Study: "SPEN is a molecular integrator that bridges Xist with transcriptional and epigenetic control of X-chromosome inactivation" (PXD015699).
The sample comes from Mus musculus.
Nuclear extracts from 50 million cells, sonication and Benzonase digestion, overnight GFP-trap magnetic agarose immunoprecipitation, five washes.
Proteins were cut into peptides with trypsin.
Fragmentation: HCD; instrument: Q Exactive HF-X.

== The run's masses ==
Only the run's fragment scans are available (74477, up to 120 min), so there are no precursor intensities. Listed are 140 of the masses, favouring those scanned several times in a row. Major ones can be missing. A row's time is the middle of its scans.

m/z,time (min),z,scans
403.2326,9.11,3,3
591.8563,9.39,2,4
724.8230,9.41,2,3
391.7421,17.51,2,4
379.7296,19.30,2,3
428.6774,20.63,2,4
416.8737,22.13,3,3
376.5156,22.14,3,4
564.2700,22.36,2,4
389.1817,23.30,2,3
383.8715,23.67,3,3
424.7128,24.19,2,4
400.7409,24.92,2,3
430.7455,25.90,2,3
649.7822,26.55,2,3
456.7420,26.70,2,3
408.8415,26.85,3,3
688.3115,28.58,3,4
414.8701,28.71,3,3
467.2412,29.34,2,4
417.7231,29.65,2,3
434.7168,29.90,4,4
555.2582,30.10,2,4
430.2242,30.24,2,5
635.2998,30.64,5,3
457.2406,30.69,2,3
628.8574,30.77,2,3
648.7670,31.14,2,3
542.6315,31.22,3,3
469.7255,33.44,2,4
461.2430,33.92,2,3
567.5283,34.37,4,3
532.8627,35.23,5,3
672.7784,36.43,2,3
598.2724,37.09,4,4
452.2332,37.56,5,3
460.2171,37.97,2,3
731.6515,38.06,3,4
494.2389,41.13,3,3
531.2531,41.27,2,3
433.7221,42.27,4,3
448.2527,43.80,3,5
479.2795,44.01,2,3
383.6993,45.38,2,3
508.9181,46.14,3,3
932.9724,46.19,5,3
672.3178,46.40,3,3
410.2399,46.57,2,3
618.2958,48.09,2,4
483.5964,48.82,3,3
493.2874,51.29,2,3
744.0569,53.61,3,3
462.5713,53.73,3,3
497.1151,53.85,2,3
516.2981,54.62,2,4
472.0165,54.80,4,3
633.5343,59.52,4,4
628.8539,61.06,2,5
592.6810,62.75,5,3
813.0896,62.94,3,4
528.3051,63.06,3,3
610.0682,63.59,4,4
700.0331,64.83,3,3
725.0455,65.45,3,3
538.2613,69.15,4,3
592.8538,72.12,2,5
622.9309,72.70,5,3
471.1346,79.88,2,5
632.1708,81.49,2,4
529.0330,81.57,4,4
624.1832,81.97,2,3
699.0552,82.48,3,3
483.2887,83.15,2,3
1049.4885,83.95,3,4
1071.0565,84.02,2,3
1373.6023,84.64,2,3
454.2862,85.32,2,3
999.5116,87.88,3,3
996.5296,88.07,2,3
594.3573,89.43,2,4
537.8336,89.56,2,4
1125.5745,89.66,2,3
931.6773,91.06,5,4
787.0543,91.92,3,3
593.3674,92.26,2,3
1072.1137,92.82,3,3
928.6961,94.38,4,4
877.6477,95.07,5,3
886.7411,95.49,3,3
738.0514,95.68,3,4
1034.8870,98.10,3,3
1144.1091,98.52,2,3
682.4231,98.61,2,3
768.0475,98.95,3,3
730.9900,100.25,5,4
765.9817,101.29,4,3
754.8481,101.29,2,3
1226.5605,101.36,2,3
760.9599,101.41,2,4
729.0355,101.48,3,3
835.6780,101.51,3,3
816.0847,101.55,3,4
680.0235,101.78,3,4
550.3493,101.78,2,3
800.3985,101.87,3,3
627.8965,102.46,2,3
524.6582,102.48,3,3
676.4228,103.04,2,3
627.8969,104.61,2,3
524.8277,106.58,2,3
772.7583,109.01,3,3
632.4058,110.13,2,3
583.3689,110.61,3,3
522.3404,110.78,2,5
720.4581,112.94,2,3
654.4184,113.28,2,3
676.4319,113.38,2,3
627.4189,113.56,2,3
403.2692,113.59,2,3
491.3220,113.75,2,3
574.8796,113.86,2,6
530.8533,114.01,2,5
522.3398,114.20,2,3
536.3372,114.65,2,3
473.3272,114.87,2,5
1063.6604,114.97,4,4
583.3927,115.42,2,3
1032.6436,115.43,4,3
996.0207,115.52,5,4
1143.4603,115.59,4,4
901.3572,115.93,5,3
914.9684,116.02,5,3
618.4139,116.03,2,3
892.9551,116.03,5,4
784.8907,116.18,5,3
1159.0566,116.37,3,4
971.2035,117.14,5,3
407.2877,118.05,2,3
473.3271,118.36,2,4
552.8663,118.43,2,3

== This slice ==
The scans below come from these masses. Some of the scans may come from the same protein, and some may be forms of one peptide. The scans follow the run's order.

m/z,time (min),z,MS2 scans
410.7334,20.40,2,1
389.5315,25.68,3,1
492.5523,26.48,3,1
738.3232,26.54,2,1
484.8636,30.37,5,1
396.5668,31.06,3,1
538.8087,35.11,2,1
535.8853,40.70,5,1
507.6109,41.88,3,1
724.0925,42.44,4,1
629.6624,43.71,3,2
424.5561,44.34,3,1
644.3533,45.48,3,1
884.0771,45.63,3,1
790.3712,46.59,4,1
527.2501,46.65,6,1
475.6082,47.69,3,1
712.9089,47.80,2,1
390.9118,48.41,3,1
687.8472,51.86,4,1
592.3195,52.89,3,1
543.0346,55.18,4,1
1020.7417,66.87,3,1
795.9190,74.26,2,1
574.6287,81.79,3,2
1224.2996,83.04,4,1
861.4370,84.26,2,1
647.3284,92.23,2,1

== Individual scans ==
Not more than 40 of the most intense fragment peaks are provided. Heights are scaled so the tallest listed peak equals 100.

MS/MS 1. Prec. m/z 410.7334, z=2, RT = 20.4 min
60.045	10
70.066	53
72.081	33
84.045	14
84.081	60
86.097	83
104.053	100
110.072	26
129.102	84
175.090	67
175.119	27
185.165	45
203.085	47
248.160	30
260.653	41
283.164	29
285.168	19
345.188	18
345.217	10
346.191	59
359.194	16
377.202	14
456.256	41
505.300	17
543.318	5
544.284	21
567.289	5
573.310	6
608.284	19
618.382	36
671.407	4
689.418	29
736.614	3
Assigned peaks: [(104.053, "Imm-M"), (129.102, "y1-H2O"), (86.097, "Imm-L/I"), (175.090, "a2"), (84.081, "Imm-K-NH3"), (203.085, "b2"), (618.382, "y5"), (248.160, "y2"), (689.418, "y6"), (505.300, "y4"), (359.194, "y3-H2O"), (377.202, "y3"), (84.045, "Imm-E-H2O"), (345.217, "y6 2+"), (573.310, "b5"), (671.407, "y6-H2O")]
Top candidate: MALKETK
Estimated confidence: high
Other candidates: n/a

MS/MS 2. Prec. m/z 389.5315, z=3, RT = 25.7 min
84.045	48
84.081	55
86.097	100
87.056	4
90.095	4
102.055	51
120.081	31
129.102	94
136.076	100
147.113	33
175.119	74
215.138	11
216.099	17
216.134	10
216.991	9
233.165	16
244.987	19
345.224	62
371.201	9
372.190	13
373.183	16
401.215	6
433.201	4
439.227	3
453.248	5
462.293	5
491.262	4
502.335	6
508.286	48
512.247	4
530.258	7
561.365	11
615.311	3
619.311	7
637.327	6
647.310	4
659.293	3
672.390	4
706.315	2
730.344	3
Assigned peaks: [(86.097, "Imm-L/I"), (136.076, "Imm-Y"), (175.119, "y1"), (345.224, "y3"), (84.081, "Imm-K-NH3"), (102.055, "Imm-E"), (84.045, "Imm-E-H2O"), (508.286, "y4"), (216.134, "b2"), (619.311, "y5-H2O"), (530.258, "b5"), (637.327, "y5"), (401.215, "b4"), (87.056, "Imm-N"), (491.262, "y4-NH3"), (512.247, "b5-H2O"), (659.293, "b6")]
Top candidate: SKANEEYGLR
Estimated confidence: high
Other candidates: n/a

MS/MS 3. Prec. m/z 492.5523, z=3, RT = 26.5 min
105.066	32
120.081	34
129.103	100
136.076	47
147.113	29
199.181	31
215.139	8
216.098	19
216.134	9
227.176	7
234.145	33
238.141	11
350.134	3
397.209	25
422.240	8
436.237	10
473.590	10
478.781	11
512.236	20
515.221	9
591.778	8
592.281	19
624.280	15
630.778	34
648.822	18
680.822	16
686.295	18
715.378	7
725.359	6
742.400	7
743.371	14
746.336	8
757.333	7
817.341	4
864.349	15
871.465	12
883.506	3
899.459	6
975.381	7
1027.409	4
Assigned peaks: [(129.103, "y1-H2O"), (136.076, "Imm-Y"), (120.081, "Imm-F"), (630.778, "y10 2+"), (234.145, "y2"), (147.113, "y1"), (397.209, "y3"), (512.236, "y4"), (216.098, "b2"), (686.295, "y11-NH3 2+"), (515.221, "int NRED"), (216.134, "y2-H2O"), (746.336, "y6"), (817.341, "b7"), (350.134, "int DSF")]
Top candidate: SQNREDSFDYSK
Estimated confidence: high
Other candidates: n/a

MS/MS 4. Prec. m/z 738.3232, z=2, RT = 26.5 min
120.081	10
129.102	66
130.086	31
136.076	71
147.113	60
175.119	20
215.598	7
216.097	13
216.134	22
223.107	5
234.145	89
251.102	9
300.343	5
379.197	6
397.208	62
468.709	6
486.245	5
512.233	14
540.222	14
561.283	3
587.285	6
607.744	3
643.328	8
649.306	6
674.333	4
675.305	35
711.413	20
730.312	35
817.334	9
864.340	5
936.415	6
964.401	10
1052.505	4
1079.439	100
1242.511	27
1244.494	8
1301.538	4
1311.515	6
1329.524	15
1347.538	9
Same neutral mass as scan 3, at another charge and at about the same time. The peaks in common include that scan's b2, b7, y1, y2, y3 and y4.
Assigned peaks: [(1079.439, "b9"), (234.145, "y2"), (136.076, "Imm-Y"), (129.102, "y1-H2O"), (397.208, "y3"), (147.113, "y1"), (730.312, "b6"), (130.086, "y1-NH3"), (1242.511, "b10"), (216.134, "y2-H2O"), (1329.524, "b11"), (540.222, "b9 2+"), (512.233, "y4"), (216.097, "b2"), (964.401, "b8"), (120.081, "Imm-F"), (817.334, "b7"), (251.102, "int YS"), (379.197, "y3-H2O"), (936.415, "a8"), (1311.515, "b11-H2O"), (223.107, "int YS-CO"), (486.245, "b4"), (1301.538, "a11")]
Top candidate: SQNREDSFDYSK
Estimated confidence: high
Other candidates: n/a

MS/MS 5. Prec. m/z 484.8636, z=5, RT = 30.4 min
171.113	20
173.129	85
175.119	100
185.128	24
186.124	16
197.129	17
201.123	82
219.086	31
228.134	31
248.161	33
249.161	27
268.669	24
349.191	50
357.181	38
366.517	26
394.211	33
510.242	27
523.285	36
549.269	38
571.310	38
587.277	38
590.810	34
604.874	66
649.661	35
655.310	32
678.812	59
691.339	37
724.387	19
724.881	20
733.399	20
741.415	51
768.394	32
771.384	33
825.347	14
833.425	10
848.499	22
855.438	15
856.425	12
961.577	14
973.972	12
Assigned peaks: [(604.874, "y11 2+"), (549.269, "b9 2+"), (649.661, "b17 3+"), (248.161, "y2"), (655.310, "b11 2+"), (510.242, "b4"), (366.517, "b9 3+")]
Top candidate: SRHEHKGQHDPDRPIGVLLTK
Estimated confidence: fairly high
Other candidates: n/a

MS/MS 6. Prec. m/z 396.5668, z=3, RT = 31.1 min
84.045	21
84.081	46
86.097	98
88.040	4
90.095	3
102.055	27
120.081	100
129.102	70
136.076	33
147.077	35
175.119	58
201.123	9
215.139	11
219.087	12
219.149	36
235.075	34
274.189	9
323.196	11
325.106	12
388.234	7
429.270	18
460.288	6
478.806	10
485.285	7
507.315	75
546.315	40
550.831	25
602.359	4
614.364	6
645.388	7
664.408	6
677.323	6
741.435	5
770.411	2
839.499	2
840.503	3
Assigned peaks: [(86.097, "Imm-L/I"), (507.315, "y9 2+"), (175.119, "y1"), (147.077, "a2"), (550.831, "y10 2+"), (429.270, "y7 2+"), (478.806, "y8 2+"), (274.189, "y2"), (485.285, "int RLNT"), (741.435, "y6-NH3"), (602.359, "y5"), (840.503, "y7-NH3")]
Top candidate: SSGVVRLNTVR
Estimated confidence: high
Other candidates: n/a

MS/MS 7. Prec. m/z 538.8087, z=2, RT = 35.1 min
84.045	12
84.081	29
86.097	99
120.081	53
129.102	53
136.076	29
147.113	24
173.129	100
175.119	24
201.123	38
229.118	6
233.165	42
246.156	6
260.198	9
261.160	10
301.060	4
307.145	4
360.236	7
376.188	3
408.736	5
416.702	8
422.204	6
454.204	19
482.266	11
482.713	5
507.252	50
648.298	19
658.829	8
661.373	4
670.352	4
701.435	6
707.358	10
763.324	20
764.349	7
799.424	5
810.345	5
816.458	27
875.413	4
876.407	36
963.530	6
Assigned peaks: [(86.097, "Imm-L/I"), (129.102, "y1-H2O"), (120.081, "Imm-F"), (233.165, "a2"), (84.081, "Imm-K-NH3"), (816.458, "y7"), (147.113, "y1"), (84.045, "Imm-Q-NH3"), (482.266, "y8 2+"), (261.160, "b2"), (260.198, "y2"), (701.435, "y6"), (963.530, "y8"), (408.736, "y7 2+"), (376.188, "b3")]
Top candidate: LFDQANKLK
Estimated confidence: high
Other candidates: n/a

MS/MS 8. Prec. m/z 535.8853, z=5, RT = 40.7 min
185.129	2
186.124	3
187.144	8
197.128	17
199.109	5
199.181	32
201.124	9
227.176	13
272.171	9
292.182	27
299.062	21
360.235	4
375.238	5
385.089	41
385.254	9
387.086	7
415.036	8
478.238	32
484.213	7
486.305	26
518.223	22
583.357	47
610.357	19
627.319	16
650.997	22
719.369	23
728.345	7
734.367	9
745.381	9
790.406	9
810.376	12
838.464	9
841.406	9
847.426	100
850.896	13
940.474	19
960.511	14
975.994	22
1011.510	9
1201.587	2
Assigned peaks: [(583.357, "y5"), (292.182, "y5 2+"), (486.305, "y4"), (719.369, "b13-NH3 2+"), (650.997, "b19 3+"), (975.994, "b19 2+"), (940.474, "b18 2+"), (627.319, "b18 3+"), (1011.510, "b20 2+"), (385.254, "y3"), (272.171, "y2"), (1201.587, "b11")]
Top candidate: AVVHEPREGPEPRPEGAAAAAPTLPR
Estimated confidence: fairly high
Other candidates: n/a

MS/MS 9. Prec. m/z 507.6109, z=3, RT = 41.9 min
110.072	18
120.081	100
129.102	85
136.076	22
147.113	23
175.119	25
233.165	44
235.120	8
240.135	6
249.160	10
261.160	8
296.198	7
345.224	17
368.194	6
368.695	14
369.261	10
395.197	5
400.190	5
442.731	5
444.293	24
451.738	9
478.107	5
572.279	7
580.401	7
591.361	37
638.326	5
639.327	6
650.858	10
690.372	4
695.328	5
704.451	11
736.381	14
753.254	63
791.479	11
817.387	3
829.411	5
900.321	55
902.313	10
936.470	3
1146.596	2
Assigned peaks: [(120.081, "Imm-F"), (591.361, "y5"), (175.119, "y1"), (444.293, "y4"), (345.224, "y3"), (704.451, "y6"), (791.479, "y7"), (572.279, "b5"), (400.190, "b8-H2O 2+"), (817.387, "b8")]
Top candidate: RDGKDSASLFVVAR
Estimated confidence: high
Other candidates: n/a

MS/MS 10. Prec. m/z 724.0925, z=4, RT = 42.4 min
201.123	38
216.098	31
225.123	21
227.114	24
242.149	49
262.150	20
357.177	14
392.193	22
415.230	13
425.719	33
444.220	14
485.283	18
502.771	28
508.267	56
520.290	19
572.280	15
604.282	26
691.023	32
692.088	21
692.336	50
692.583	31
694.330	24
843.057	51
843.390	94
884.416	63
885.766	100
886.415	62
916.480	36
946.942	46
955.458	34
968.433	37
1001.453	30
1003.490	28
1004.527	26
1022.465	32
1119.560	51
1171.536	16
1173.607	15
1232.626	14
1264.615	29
Assigned peaks: [(508.267, "y3"), (425.719, "y6 2+"), (604.282, "y10 2+"), (694.330, "y5"), (227.114, "b2-NH3"), (572.280, "b5"), (444.220, "b4")]
Top candidate: SRAEQMASVQNAQRENAGDRADFWR
Estimated confidence: fairly high
Other candidates: n/a

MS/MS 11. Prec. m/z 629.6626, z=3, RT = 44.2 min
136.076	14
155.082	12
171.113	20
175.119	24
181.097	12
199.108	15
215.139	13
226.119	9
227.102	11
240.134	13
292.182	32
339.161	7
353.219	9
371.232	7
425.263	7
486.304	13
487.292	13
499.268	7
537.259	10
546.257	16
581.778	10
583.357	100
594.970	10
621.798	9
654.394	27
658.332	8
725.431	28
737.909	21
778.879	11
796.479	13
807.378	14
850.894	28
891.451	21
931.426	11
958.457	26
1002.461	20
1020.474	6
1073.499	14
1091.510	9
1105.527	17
Relative to scan 8, this peptide measures about 788.42 Da lighter. The peaks in common include that scan's y4, y5 and y5 2+. Shifted by that mass, divided by the ion's charge: that scan's b18 2+ to 546.257 (b11 2+ here), b19 2+ to 581.778 (b12 2+ here).
Assigned peaks: [(583.357, "y5"), (292.182, "y5 2+"), (725.431, "y7"), (654.394, "y6"), (175.119, "y1"), (737.909, "y15 2+"), (171.113, "int PT-CO"), (1002.461, "b10-H2O"), (546.257, "b11 2+"), (199.108, "int PT"), (1073.499, "b11-H2O"), (240.134, "int AAP"), (486.304, "y4"), (215.139, "int TL"), (181.097, "int PT-H2O"), (155.082, "int GP"), (227.102, "int PE"), (931.426, "b9-H2O"), (537.259, "b11-H2O 2+"), (581.778, "b12 2+"), (1091.510, "b11"), (1020.474, "b10")]
Top candidate: EGPEPRPEGAAAAAPTLPR
Estimated confidence: fairly high
Other candidates: n/a

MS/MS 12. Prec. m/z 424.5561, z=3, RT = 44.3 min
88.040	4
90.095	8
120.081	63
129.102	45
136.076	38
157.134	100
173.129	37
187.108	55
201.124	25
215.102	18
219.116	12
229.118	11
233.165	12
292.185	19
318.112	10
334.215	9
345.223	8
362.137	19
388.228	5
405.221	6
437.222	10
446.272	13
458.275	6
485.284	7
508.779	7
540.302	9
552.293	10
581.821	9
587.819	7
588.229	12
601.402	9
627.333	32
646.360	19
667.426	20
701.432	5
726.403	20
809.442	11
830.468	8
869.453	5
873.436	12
Assigned peaks: no assignments
Top candidate: none found

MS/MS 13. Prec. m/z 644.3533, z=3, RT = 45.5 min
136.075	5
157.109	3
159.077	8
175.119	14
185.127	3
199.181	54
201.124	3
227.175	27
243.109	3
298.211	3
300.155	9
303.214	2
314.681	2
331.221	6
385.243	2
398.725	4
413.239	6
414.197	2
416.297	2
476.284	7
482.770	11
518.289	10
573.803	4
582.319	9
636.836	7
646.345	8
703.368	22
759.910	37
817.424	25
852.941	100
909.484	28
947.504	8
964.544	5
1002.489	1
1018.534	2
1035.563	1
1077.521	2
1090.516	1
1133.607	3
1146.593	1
Assigned peaks: [(852.941, "y16 2+"), (199.181, "a2"), (759.910, "y14 2+"), (909.484, "y17 2+"), (227.175, "b2"), (817.424, "y15 2+"), (703.368, "y13 2+"), (175.119, "y1"), (482.770, "y9 2+"), (518.289, "y10 2+"), (582.319, "y11 2+"), (300.155, "int LAD"), (947.504, "y9-NH3"), (646.345, "y12 2+"), (413.239, "b4"), (331.221, "y2"), (573.803, "y11-NH3 2+"), (398.725, "y7 2+"), (298.211, "b3"), (185.127, "int LA"), (157.109, "y1-H2O"), (243.109, "int NQ"), (1018.534, "y10-NH3"), (385.243, "a4"), (314.681, "y5 2+"), (414.197, "int ADLN"), (1035.563, "y10"), (1146.593, "y11-NH3")]
Top candidate: ILADLNQQAPAPAPAERR
Estimated confidence: high
Other candidates: n/a

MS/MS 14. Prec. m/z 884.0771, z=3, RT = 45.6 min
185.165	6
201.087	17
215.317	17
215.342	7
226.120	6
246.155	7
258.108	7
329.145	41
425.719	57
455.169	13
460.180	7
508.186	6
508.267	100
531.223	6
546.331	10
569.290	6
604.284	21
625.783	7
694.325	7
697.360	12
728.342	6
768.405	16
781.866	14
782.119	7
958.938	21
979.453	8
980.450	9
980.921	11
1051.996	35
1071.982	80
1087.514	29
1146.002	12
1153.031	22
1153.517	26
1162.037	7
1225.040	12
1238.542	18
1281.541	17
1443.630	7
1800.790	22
Relative to scan 10, the neutral mass is about 243.13 Da lighter. Shared peaks include scan 10's y3, y5, y6 2+ and y10 2+. Moved by the same mass: that scan's b4 to 201.087 (b2 here), b5 to 329.145 (b3 here).
Assigned peaks: [(508.267, "y3"), (1071.982, "b20 2+"), (425.719, "y6 2+"), (329.145, "b3"), (1051.996, "y18-NH3 2+"), (1087.514, "y19-NH3 2+"), (1800.790, "b17"), (1153.031, "y20-NH3 2+"), (604.284, "y10 2+"), (958.938, "y16-NH3 2+"), (201.087, "b2"), (258.108, "int EQ"), (694.325, "y5"), (531.223, "b5")]
Top candidate: AEQMASVQNAQRENAGDRADFWR
Estimated confidence: fairly high
Other candidates: n/a

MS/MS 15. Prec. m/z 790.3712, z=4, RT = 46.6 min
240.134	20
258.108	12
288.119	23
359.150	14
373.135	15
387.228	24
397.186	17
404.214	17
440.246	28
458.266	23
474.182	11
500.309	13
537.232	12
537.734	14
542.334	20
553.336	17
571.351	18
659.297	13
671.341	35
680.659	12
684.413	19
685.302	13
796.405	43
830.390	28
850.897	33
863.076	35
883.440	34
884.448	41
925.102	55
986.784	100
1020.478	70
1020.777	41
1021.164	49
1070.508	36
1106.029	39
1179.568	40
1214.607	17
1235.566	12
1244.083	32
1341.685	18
Assigned peaks: [(986.784, "y27 3+"), (1020.478, "y28 3+"), (884.448, "y7"), (1179.568, "y21 2+"), (1106.029, "y20 2+"), (1070.508, "y19 2+"), (1244.083, "y22 2+"), (288.119, "int TGE"), (240.134, "b3-H2O"), (1214.607, "y10"), (373.135, "int GEAD"), (258.108, "int GEA"), (1235.566, "y22-NH3 2+")]
Top candidate: VTGEADVEFATHEDAVAAMSKDKANMQHR
Estimated confidence: fairly high
Other candidates: n/a

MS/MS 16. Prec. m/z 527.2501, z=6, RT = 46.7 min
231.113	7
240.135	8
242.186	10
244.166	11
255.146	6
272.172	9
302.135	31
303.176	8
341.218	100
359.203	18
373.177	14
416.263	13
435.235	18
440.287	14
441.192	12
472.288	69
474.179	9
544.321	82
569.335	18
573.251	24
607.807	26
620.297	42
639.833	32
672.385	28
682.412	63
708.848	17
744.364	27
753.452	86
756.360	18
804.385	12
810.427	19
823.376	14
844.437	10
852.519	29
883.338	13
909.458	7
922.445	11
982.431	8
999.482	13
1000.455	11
Assigned peaks: [(744.364, "y13 2+"), (607.807, "y10 2+"), (573.251, "b6"), (756.360, "y6"), (708.848, "y12 2+"), (999.482, "y8"), (240.135, "b3-H2O")]
Top candidate: VTGEADVEFATHEDAVAAMSKDKANMQHR
Estimated confidence: low
Other candidates: n/a
Probable second peptide in the scan: SDVALEVPPK, 2+, precursor 527.79. Ions: y2 244.166, b3 302.135, y3 341.218, y4 440.287, y6 682.412, y7 753.452, y8 852.519

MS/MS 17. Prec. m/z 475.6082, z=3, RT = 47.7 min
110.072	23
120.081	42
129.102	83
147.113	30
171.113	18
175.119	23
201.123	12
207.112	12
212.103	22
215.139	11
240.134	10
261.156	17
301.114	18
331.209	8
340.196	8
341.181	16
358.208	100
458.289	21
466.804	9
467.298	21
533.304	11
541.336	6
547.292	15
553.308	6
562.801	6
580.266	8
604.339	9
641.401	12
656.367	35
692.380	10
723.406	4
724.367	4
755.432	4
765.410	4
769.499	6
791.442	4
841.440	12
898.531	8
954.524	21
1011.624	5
Assigned peaks: [(358.208, "y3"), (129.102, "y1-H2O"), (656.367, "y12 2+"), (147.113, "y1"), (212.103, "int PN"), (954.524, "b9"), (301.114, "int GNE"), (171.113, "b2"), (261.156, "y2"), (341.181, "y3-NH3"), (841.440, "b8"), (641.401, "y6"), (898.531, "y8"), (340.196, "y3-H2O"), (769.499, "y7"), (1011.624, "y9")]
Top candidate: IGNELEKGLIPNK
Estimated confidence: high
Other candidates: n/a

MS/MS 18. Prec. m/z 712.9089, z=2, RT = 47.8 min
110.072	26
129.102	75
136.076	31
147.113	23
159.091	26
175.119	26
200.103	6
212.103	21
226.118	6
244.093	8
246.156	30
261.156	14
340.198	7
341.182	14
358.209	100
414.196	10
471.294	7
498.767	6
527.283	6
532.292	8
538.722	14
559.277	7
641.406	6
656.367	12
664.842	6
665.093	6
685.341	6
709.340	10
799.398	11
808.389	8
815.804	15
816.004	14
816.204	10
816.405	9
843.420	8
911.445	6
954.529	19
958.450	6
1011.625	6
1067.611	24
The same neutral mass as scan 17, in a different charge state and at about the same time. Recurring here: scan 17's b9, y1, y2, y3, y9 and y12 2+.
Assigned peaks: [(358.209, "y3"), (129.102, "y1-H2O"), (1067.611, "b10"), (147.113, "y1"), (954.529, "b9"), (341.182, "y3-NH3"), (261.156, "y2"), (656.367, "y12 2+"), (414.196, "b4"), (340.198, "y3-H2O"), (471.294, "y4"), (1011.625, "y9"), (527.283, "b5")]
Top candidate: IGNELEKGLIPNK
Estimated confidence: high
Other candidates: n/a

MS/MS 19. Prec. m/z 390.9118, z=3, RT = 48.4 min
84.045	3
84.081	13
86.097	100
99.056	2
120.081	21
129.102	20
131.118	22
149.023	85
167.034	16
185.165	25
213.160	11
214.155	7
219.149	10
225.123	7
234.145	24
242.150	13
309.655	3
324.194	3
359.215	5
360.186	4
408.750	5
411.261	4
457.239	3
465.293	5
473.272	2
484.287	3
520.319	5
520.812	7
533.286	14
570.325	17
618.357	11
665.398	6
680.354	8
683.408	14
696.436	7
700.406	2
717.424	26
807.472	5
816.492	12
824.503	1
Assigned peaks: [(86.097, "Imm-L/I"), (717.424, "y6"), (185.165, "int LV-CO"), (234.145, "y2"), (129.102, "y1-H2O"), (84.081, "Imm-K-NH3"), (242.150, "b2"), (816.492, "y7"), (618.357, "y5"), (213.160, "int LV"), (214.155, "a2"), (225.123, "b2-NH3"), (520.812, "y9-NH3 2+"), (408.750, "y7 2+"), (465.293, "y8 2+"), (520.319, "y9-H2O 2+"), (359.215, "y6 2+"), (84.045, "Imm-Q-NH3"), (484.287, "int VLRD")]
Top candidate: LQLVVLRDSK
Estimated confidence: high
Other candidates: n/a

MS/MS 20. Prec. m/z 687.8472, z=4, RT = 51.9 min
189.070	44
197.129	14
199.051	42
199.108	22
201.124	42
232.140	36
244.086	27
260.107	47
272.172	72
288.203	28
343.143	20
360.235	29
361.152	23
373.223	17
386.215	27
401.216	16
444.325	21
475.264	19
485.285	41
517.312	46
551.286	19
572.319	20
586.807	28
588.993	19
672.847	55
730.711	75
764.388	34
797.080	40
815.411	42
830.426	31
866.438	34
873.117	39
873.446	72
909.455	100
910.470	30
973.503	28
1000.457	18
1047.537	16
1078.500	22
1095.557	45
Assigned peaks: [(909.455, "y18 2+"), (730.711, "y21 3+"), (272.172, "y2"), (873.446, "y26 3+ iso1"), (672.847, "y13 2+"), (260.107, "b3"), (1095.557, "y21 2+"), (189.070, "b2"), (201.124, "int VT"), (815.411, "y16 2+"), (873.117, "y26 3+"), (764.388, "y22 3+"), (830.426, "y24 3+"), (973.503, "y19 2+"), (586.807, "y11 2+"), (361.152, "b4"), (199.108, "int TP"), (343.143, "b4-H2O"), (551.286, "y10 2+"), (373.223, "int PFK"), (401.216, "y3")]
Top candidate: MGATPTPFKSTGDITAAGVTEASREPR
Estimated confidence: high
Other candidates: n/a

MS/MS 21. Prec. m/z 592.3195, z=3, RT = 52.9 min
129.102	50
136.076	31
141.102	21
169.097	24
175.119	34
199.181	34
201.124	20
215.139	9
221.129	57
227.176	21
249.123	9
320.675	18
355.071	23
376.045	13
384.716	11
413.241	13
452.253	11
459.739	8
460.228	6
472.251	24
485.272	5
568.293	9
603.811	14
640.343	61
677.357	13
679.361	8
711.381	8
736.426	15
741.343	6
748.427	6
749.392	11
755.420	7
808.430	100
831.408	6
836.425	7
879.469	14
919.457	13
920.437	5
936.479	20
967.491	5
Against scan 13, the neutral mass is about 156.10 Da lighter. Shared peaks include scan 13's b2, b4 and y1. Moved by the same mass, divided by the ion's charge: scan 13's y7 2+ to 320.675 (y6 2+ here), y10 to 879.469 (y9 here), y12 2+ to 568.293 (y11 2+ here).
Assigned peaks: [(808.430, "y8"), (640.343, "y6"), (199.181, "a2"), (175.119, "y1"), (169.097, "int AP"), (472.251, "y4"), (227.176, "b2"), (141.102, "int AP-CO"), (320.675, "y6 2+"), (879.469, "y9"), (413.241, "b4"), (568.293, "y11 2+"), (711.381, "y7")]
Top candidate: ILADLNQQAPAPAPAER
Estimated confidence: high
Other candidates: n/a

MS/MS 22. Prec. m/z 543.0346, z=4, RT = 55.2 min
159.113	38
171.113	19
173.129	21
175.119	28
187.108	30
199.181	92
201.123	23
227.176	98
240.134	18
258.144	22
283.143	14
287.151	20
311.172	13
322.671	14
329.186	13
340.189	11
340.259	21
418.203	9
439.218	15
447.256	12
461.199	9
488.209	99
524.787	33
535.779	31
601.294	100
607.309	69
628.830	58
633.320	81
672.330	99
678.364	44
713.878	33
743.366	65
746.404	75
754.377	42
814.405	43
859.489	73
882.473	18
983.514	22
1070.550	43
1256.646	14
Assigned peaks: [(601.294, "b5"), (672.330, "b6"), (488.209, "b4"), (607.309, "y5"), (743.366, "b7"), (628.830, "y11 2+"), (678.364, "y12 2+"), (814.405, "b8"), (1070.550, "y9"), (754.377, "y6"), (159.113, "int VS-CO"), (713.878, "y13 2+"), (535.779, "y9 2+"), (187.108, "int VS"), (258.144, "y2-H2O"), (983.514, "y8"), (171.113, "int AV"), (882.473, "y7"), (439.218, "y3"), (1256.646, "y11"), (461.199, "int PAYE")]
Top candidate: SREDLAAAVSVSTKFPAYEK
Estimated confidence: high
Other candidates: n/a

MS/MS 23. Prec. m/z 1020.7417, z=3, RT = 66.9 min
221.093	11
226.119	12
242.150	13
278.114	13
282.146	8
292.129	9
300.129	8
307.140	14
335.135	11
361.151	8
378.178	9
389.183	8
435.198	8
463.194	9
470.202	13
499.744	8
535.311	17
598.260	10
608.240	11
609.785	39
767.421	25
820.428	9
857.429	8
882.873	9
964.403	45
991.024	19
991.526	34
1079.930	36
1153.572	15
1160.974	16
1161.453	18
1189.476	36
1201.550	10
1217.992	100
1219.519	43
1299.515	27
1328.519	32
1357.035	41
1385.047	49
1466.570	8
Assigned peaks: [(1217.992, "y22 2+"), (1385.047, "y26 2+"), (964.403, "y17 2+"), (609.785, "y11 2+"), (1189.476, "y21 2+"), (1299.515, "y23 2+"), (535.311, "y4"), (278.114, "int YN"), (221.093, "int YG"), (335.135, "int GYN"), (882.873, "y16 2+"), (292.129, "b3"), (463.194, "b6"), (435.198, "a6"), (389.183, "y7-NH3 2+"), (1466.570, "y27 2+"), (499.744, "y9 2+")]
Top candidate: GAYGGGYGGYDDYN(-nh3)GYNDGYGFGSDRFGR
Estimated confidence: very low
Other candidates: GAYGGGYGGYDDYNGYN(-nh3)DGYGFGSDRFGR [very low]
Localization is not certain.

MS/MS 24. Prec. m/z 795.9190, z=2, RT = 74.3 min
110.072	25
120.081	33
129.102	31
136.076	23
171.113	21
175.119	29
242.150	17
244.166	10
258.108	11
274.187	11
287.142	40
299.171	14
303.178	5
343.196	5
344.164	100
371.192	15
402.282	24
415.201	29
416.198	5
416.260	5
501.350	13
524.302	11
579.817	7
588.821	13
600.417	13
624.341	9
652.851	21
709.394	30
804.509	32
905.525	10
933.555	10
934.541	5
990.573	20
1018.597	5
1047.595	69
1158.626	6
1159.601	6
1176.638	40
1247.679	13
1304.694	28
Assigned peaks: [(344.164, "b3"), (1047.595, "y10"), (1176.638, "y11"), (287.142, "b2"), (120.081, "Imm-F"), (804.509, "y7"), (709.394, "y14 2+"), (415.201, "b4"), (175.119, "y1"), (1304.694, "y13"), (402.282, "y3"), (171.113, "int LG"), (652.851, "y13 2+"), (990.573, "y9"), (242.150, "int LGA"), (371.192, "int LGAE"), (501.350, "y4"), (588.821, "y11 2+"), (1247.679, "y12"), (600.417, "y5"), (258.108, "int GAE"), (274.187, "y2"), (524.302, "y10 2+"), (933.555, "y8"), (624.341, "y12 2+"), (579.817, "y11-H2O 2+"), (1158.626, "y11-H2O"), (1159.601, "y11-NH3")]
Top candidate: (ac)-MLGAEGGEGFVVKVR
Estimated confidence: high
Other candidates: n/a

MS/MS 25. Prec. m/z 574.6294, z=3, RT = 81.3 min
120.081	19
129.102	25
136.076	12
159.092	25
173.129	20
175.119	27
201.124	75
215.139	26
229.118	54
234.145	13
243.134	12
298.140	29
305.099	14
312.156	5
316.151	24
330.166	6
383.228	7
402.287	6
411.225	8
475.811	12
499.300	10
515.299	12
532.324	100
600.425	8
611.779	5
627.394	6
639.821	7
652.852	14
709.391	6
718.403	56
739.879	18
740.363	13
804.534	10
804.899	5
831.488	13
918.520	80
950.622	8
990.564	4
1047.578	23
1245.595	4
Compared with scan 24, this peptide measures about 131.04 Da heavier. The peaks in common include that scan's y1, y3, y5, y9, y10, y13 2+ and y14 2+.
Assigned peaks: [(175.119, "y1"), (1047.578, "y10"), (120.081, "Imm-F"), (305.099, "b2"), (652.852, "y13 2+"), (515.299, "y10-H2O 2+"), (600.425, "y5"), (402.287, "y3"), (709.391, "y14 2+"), (990.564, "y9")]
Top candidate: (ac)-MMLGAEGGEGFVVKVR
Estimated confidence: fairly high
Other candidates: n/a
Probable second peptide in the scan: VESLWPIFR, 2+, precursor 573.82. Ions: b2 229.118, b3 316.151, y4 532.324, y5 718.403, y6 831.488, y7 918.520

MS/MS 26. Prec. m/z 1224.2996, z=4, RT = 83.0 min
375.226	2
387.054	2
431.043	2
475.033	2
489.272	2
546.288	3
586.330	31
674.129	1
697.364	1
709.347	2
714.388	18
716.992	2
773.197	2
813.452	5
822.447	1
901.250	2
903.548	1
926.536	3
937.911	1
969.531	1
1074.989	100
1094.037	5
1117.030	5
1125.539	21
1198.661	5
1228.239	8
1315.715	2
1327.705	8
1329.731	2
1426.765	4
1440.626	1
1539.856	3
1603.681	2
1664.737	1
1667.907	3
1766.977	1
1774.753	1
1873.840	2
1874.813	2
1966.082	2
Assigned peaks: no assignments
Top candidate: unidentified

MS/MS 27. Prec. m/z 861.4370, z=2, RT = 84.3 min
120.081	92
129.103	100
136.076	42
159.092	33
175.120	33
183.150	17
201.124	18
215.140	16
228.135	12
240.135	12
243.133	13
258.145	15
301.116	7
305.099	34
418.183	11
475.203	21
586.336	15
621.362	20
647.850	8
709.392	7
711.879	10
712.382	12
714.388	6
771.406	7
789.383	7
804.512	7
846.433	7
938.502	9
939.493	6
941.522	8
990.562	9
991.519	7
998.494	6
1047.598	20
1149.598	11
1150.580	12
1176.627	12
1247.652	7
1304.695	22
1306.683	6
The same neutral mass as scan 25, at another charge, but 3 min later. The peaks in common include that scan's b2, y1, y9, y10 and y14 2+.
Assigned peaks: [(120.081, "Imm-F"), (305.099, "b2"), (175.120, "y1"), (1304.695, "y13"), (475.203, "b4"), (1047.598, "y10"), (1176.627, "y11"), (418.183, "b3"), (990.562, "y9"), (301.116, "int GGEG"), (709.392, "y14 2+"), (804.512, "y7"), (1247.652, "y12")]
Top candidate: (ac)-MMLGAEGGEGFVVKVR
Estimated confidence: high
Other candidates: n/a

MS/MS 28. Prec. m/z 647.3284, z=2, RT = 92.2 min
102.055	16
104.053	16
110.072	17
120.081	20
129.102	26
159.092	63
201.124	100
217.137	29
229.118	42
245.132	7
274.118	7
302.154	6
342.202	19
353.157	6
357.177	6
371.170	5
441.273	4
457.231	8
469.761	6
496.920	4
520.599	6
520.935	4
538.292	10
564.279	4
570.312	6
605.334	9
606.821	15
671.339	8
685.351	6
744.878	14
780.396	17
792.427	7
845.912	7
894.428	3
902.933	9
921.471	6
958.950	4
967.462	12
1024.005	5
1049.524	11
Assigned peaks: [(217.137, "a2"), (129.102, "y1-H2O"), (120.081, "Imm-F"), (104.053, "Imm-M"), (102.055, "Imm-E"), (1049.524, "y11"), (245.132, "b2"), (792.427, "y8"), (302.154, "b3"), (921.471, "y9")]
Top candidate: MLGAEGGEGFVVK
Estimated confidence: fairly high
Other candidates: n/a

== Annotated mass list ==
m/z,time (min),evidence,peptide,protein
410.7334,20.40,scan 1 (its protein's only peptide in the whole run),MALKETK,Mllt1 (rests on one peptide)
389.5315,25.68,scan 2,SKANEEYGLR,Tjp2
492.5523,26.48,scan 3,SQNREDSFDYSK,Tjp2
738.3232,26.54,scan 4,SQNREDSFDYSK,Tjp2
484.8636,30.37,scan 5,SRHEHKGQHDPDRPIGVLLTK,Tjp2
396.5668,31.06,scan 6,SSGVVRLNTVR,Tjp2
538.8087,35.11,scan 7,LFDQANKLK,Tjp2
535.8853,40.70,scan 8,AVVHEPREGPEPRPEGAAAAAPTLPR,Klf13
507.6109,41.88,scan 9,RDGKDSASLFVVAR,Klf13
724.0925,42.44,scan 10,SRAEQMASVQNAQRENAGDRADFWR,Tjp2
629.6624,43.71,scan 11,EGPEPRPEGAAAAAPTLPR,Klf13
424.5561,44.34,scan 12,not assigned,-
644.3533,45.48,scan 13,ILADLNQQAPAPAPAERR,Klf13
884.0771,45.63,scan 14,AEQMASVQNAQRENAGDRADFWR,Tjp2
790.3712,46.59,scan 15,VTGEADVEFATHEDAVAAMSKDKANMQHR,Hnrnph1
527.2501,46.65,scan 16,VTGEADVEFATHEDAVAAMSKDKANMQHR (uncertain),"Hnrnph1, if the peptide is right"
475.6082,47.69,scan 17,IGNELEKGLIPNK,Tjp2
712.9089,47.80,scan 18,IGNELEKGLIPNK,Tjp2
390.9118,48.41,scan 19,LQLVVLRDSK,Tjp2
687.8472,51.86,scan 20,MGATPTPFKSTGDITAAGVTEASREPR,Tjp2
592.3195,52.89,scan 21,ILADLNQQAPAPAPAER,Klf13
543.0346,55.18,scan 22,SREDLAAAVSVSTKFPAYEK,Tjp2
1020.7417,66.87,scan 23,GAYGGGYGGYDDYN(-nh3)GYNDGYGFGSDRFGR (only a guess),"Hnrnph1, if the peptide is right"
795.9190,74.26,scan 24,(ac)-MLGAEGGEGFVVKVR,Hnrnph1
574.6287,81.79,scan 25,(ac)-MMLGAEGGEGFVVKVR,Hnrnph1
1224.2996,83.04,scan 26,not assigned,-
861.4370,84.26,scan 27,(ac)-MMLGAEGGEGFVVKVR,Hnrnph1
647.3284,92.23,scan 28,MLGAEGGEGFVVK,Hnrnph1

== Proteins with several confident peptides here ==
- Scans 2, 3, 4, 5, 6, 7, 10, 14, 17, 18, 19, 20 and 22: 11 peptides of Tight junction protein 2 (Tjp2, Q9Z0U1). These scans cover residues 272-302, 357-366, 432-458, 630-667, 684-703, 752-762, 821-829 and 982-993 of its 1167 residues.
- Scans 8, 9, 11, 13 and 21: 5 peptides of Krueppel-like factor 13 (Klf13, Q9JJZ6). These scans cover residues 22-47 and 52-83 of its 289 residues.
- Scans 15, 24, 25, 27 and 28: 4 peptides of Heterogeneous nuclear ribonucleoprotein H (Hnrnph1, O35737). These scans cover residues 1-16 and 327-355 of its 449 residues. Scans 16 and 23 may belong here too.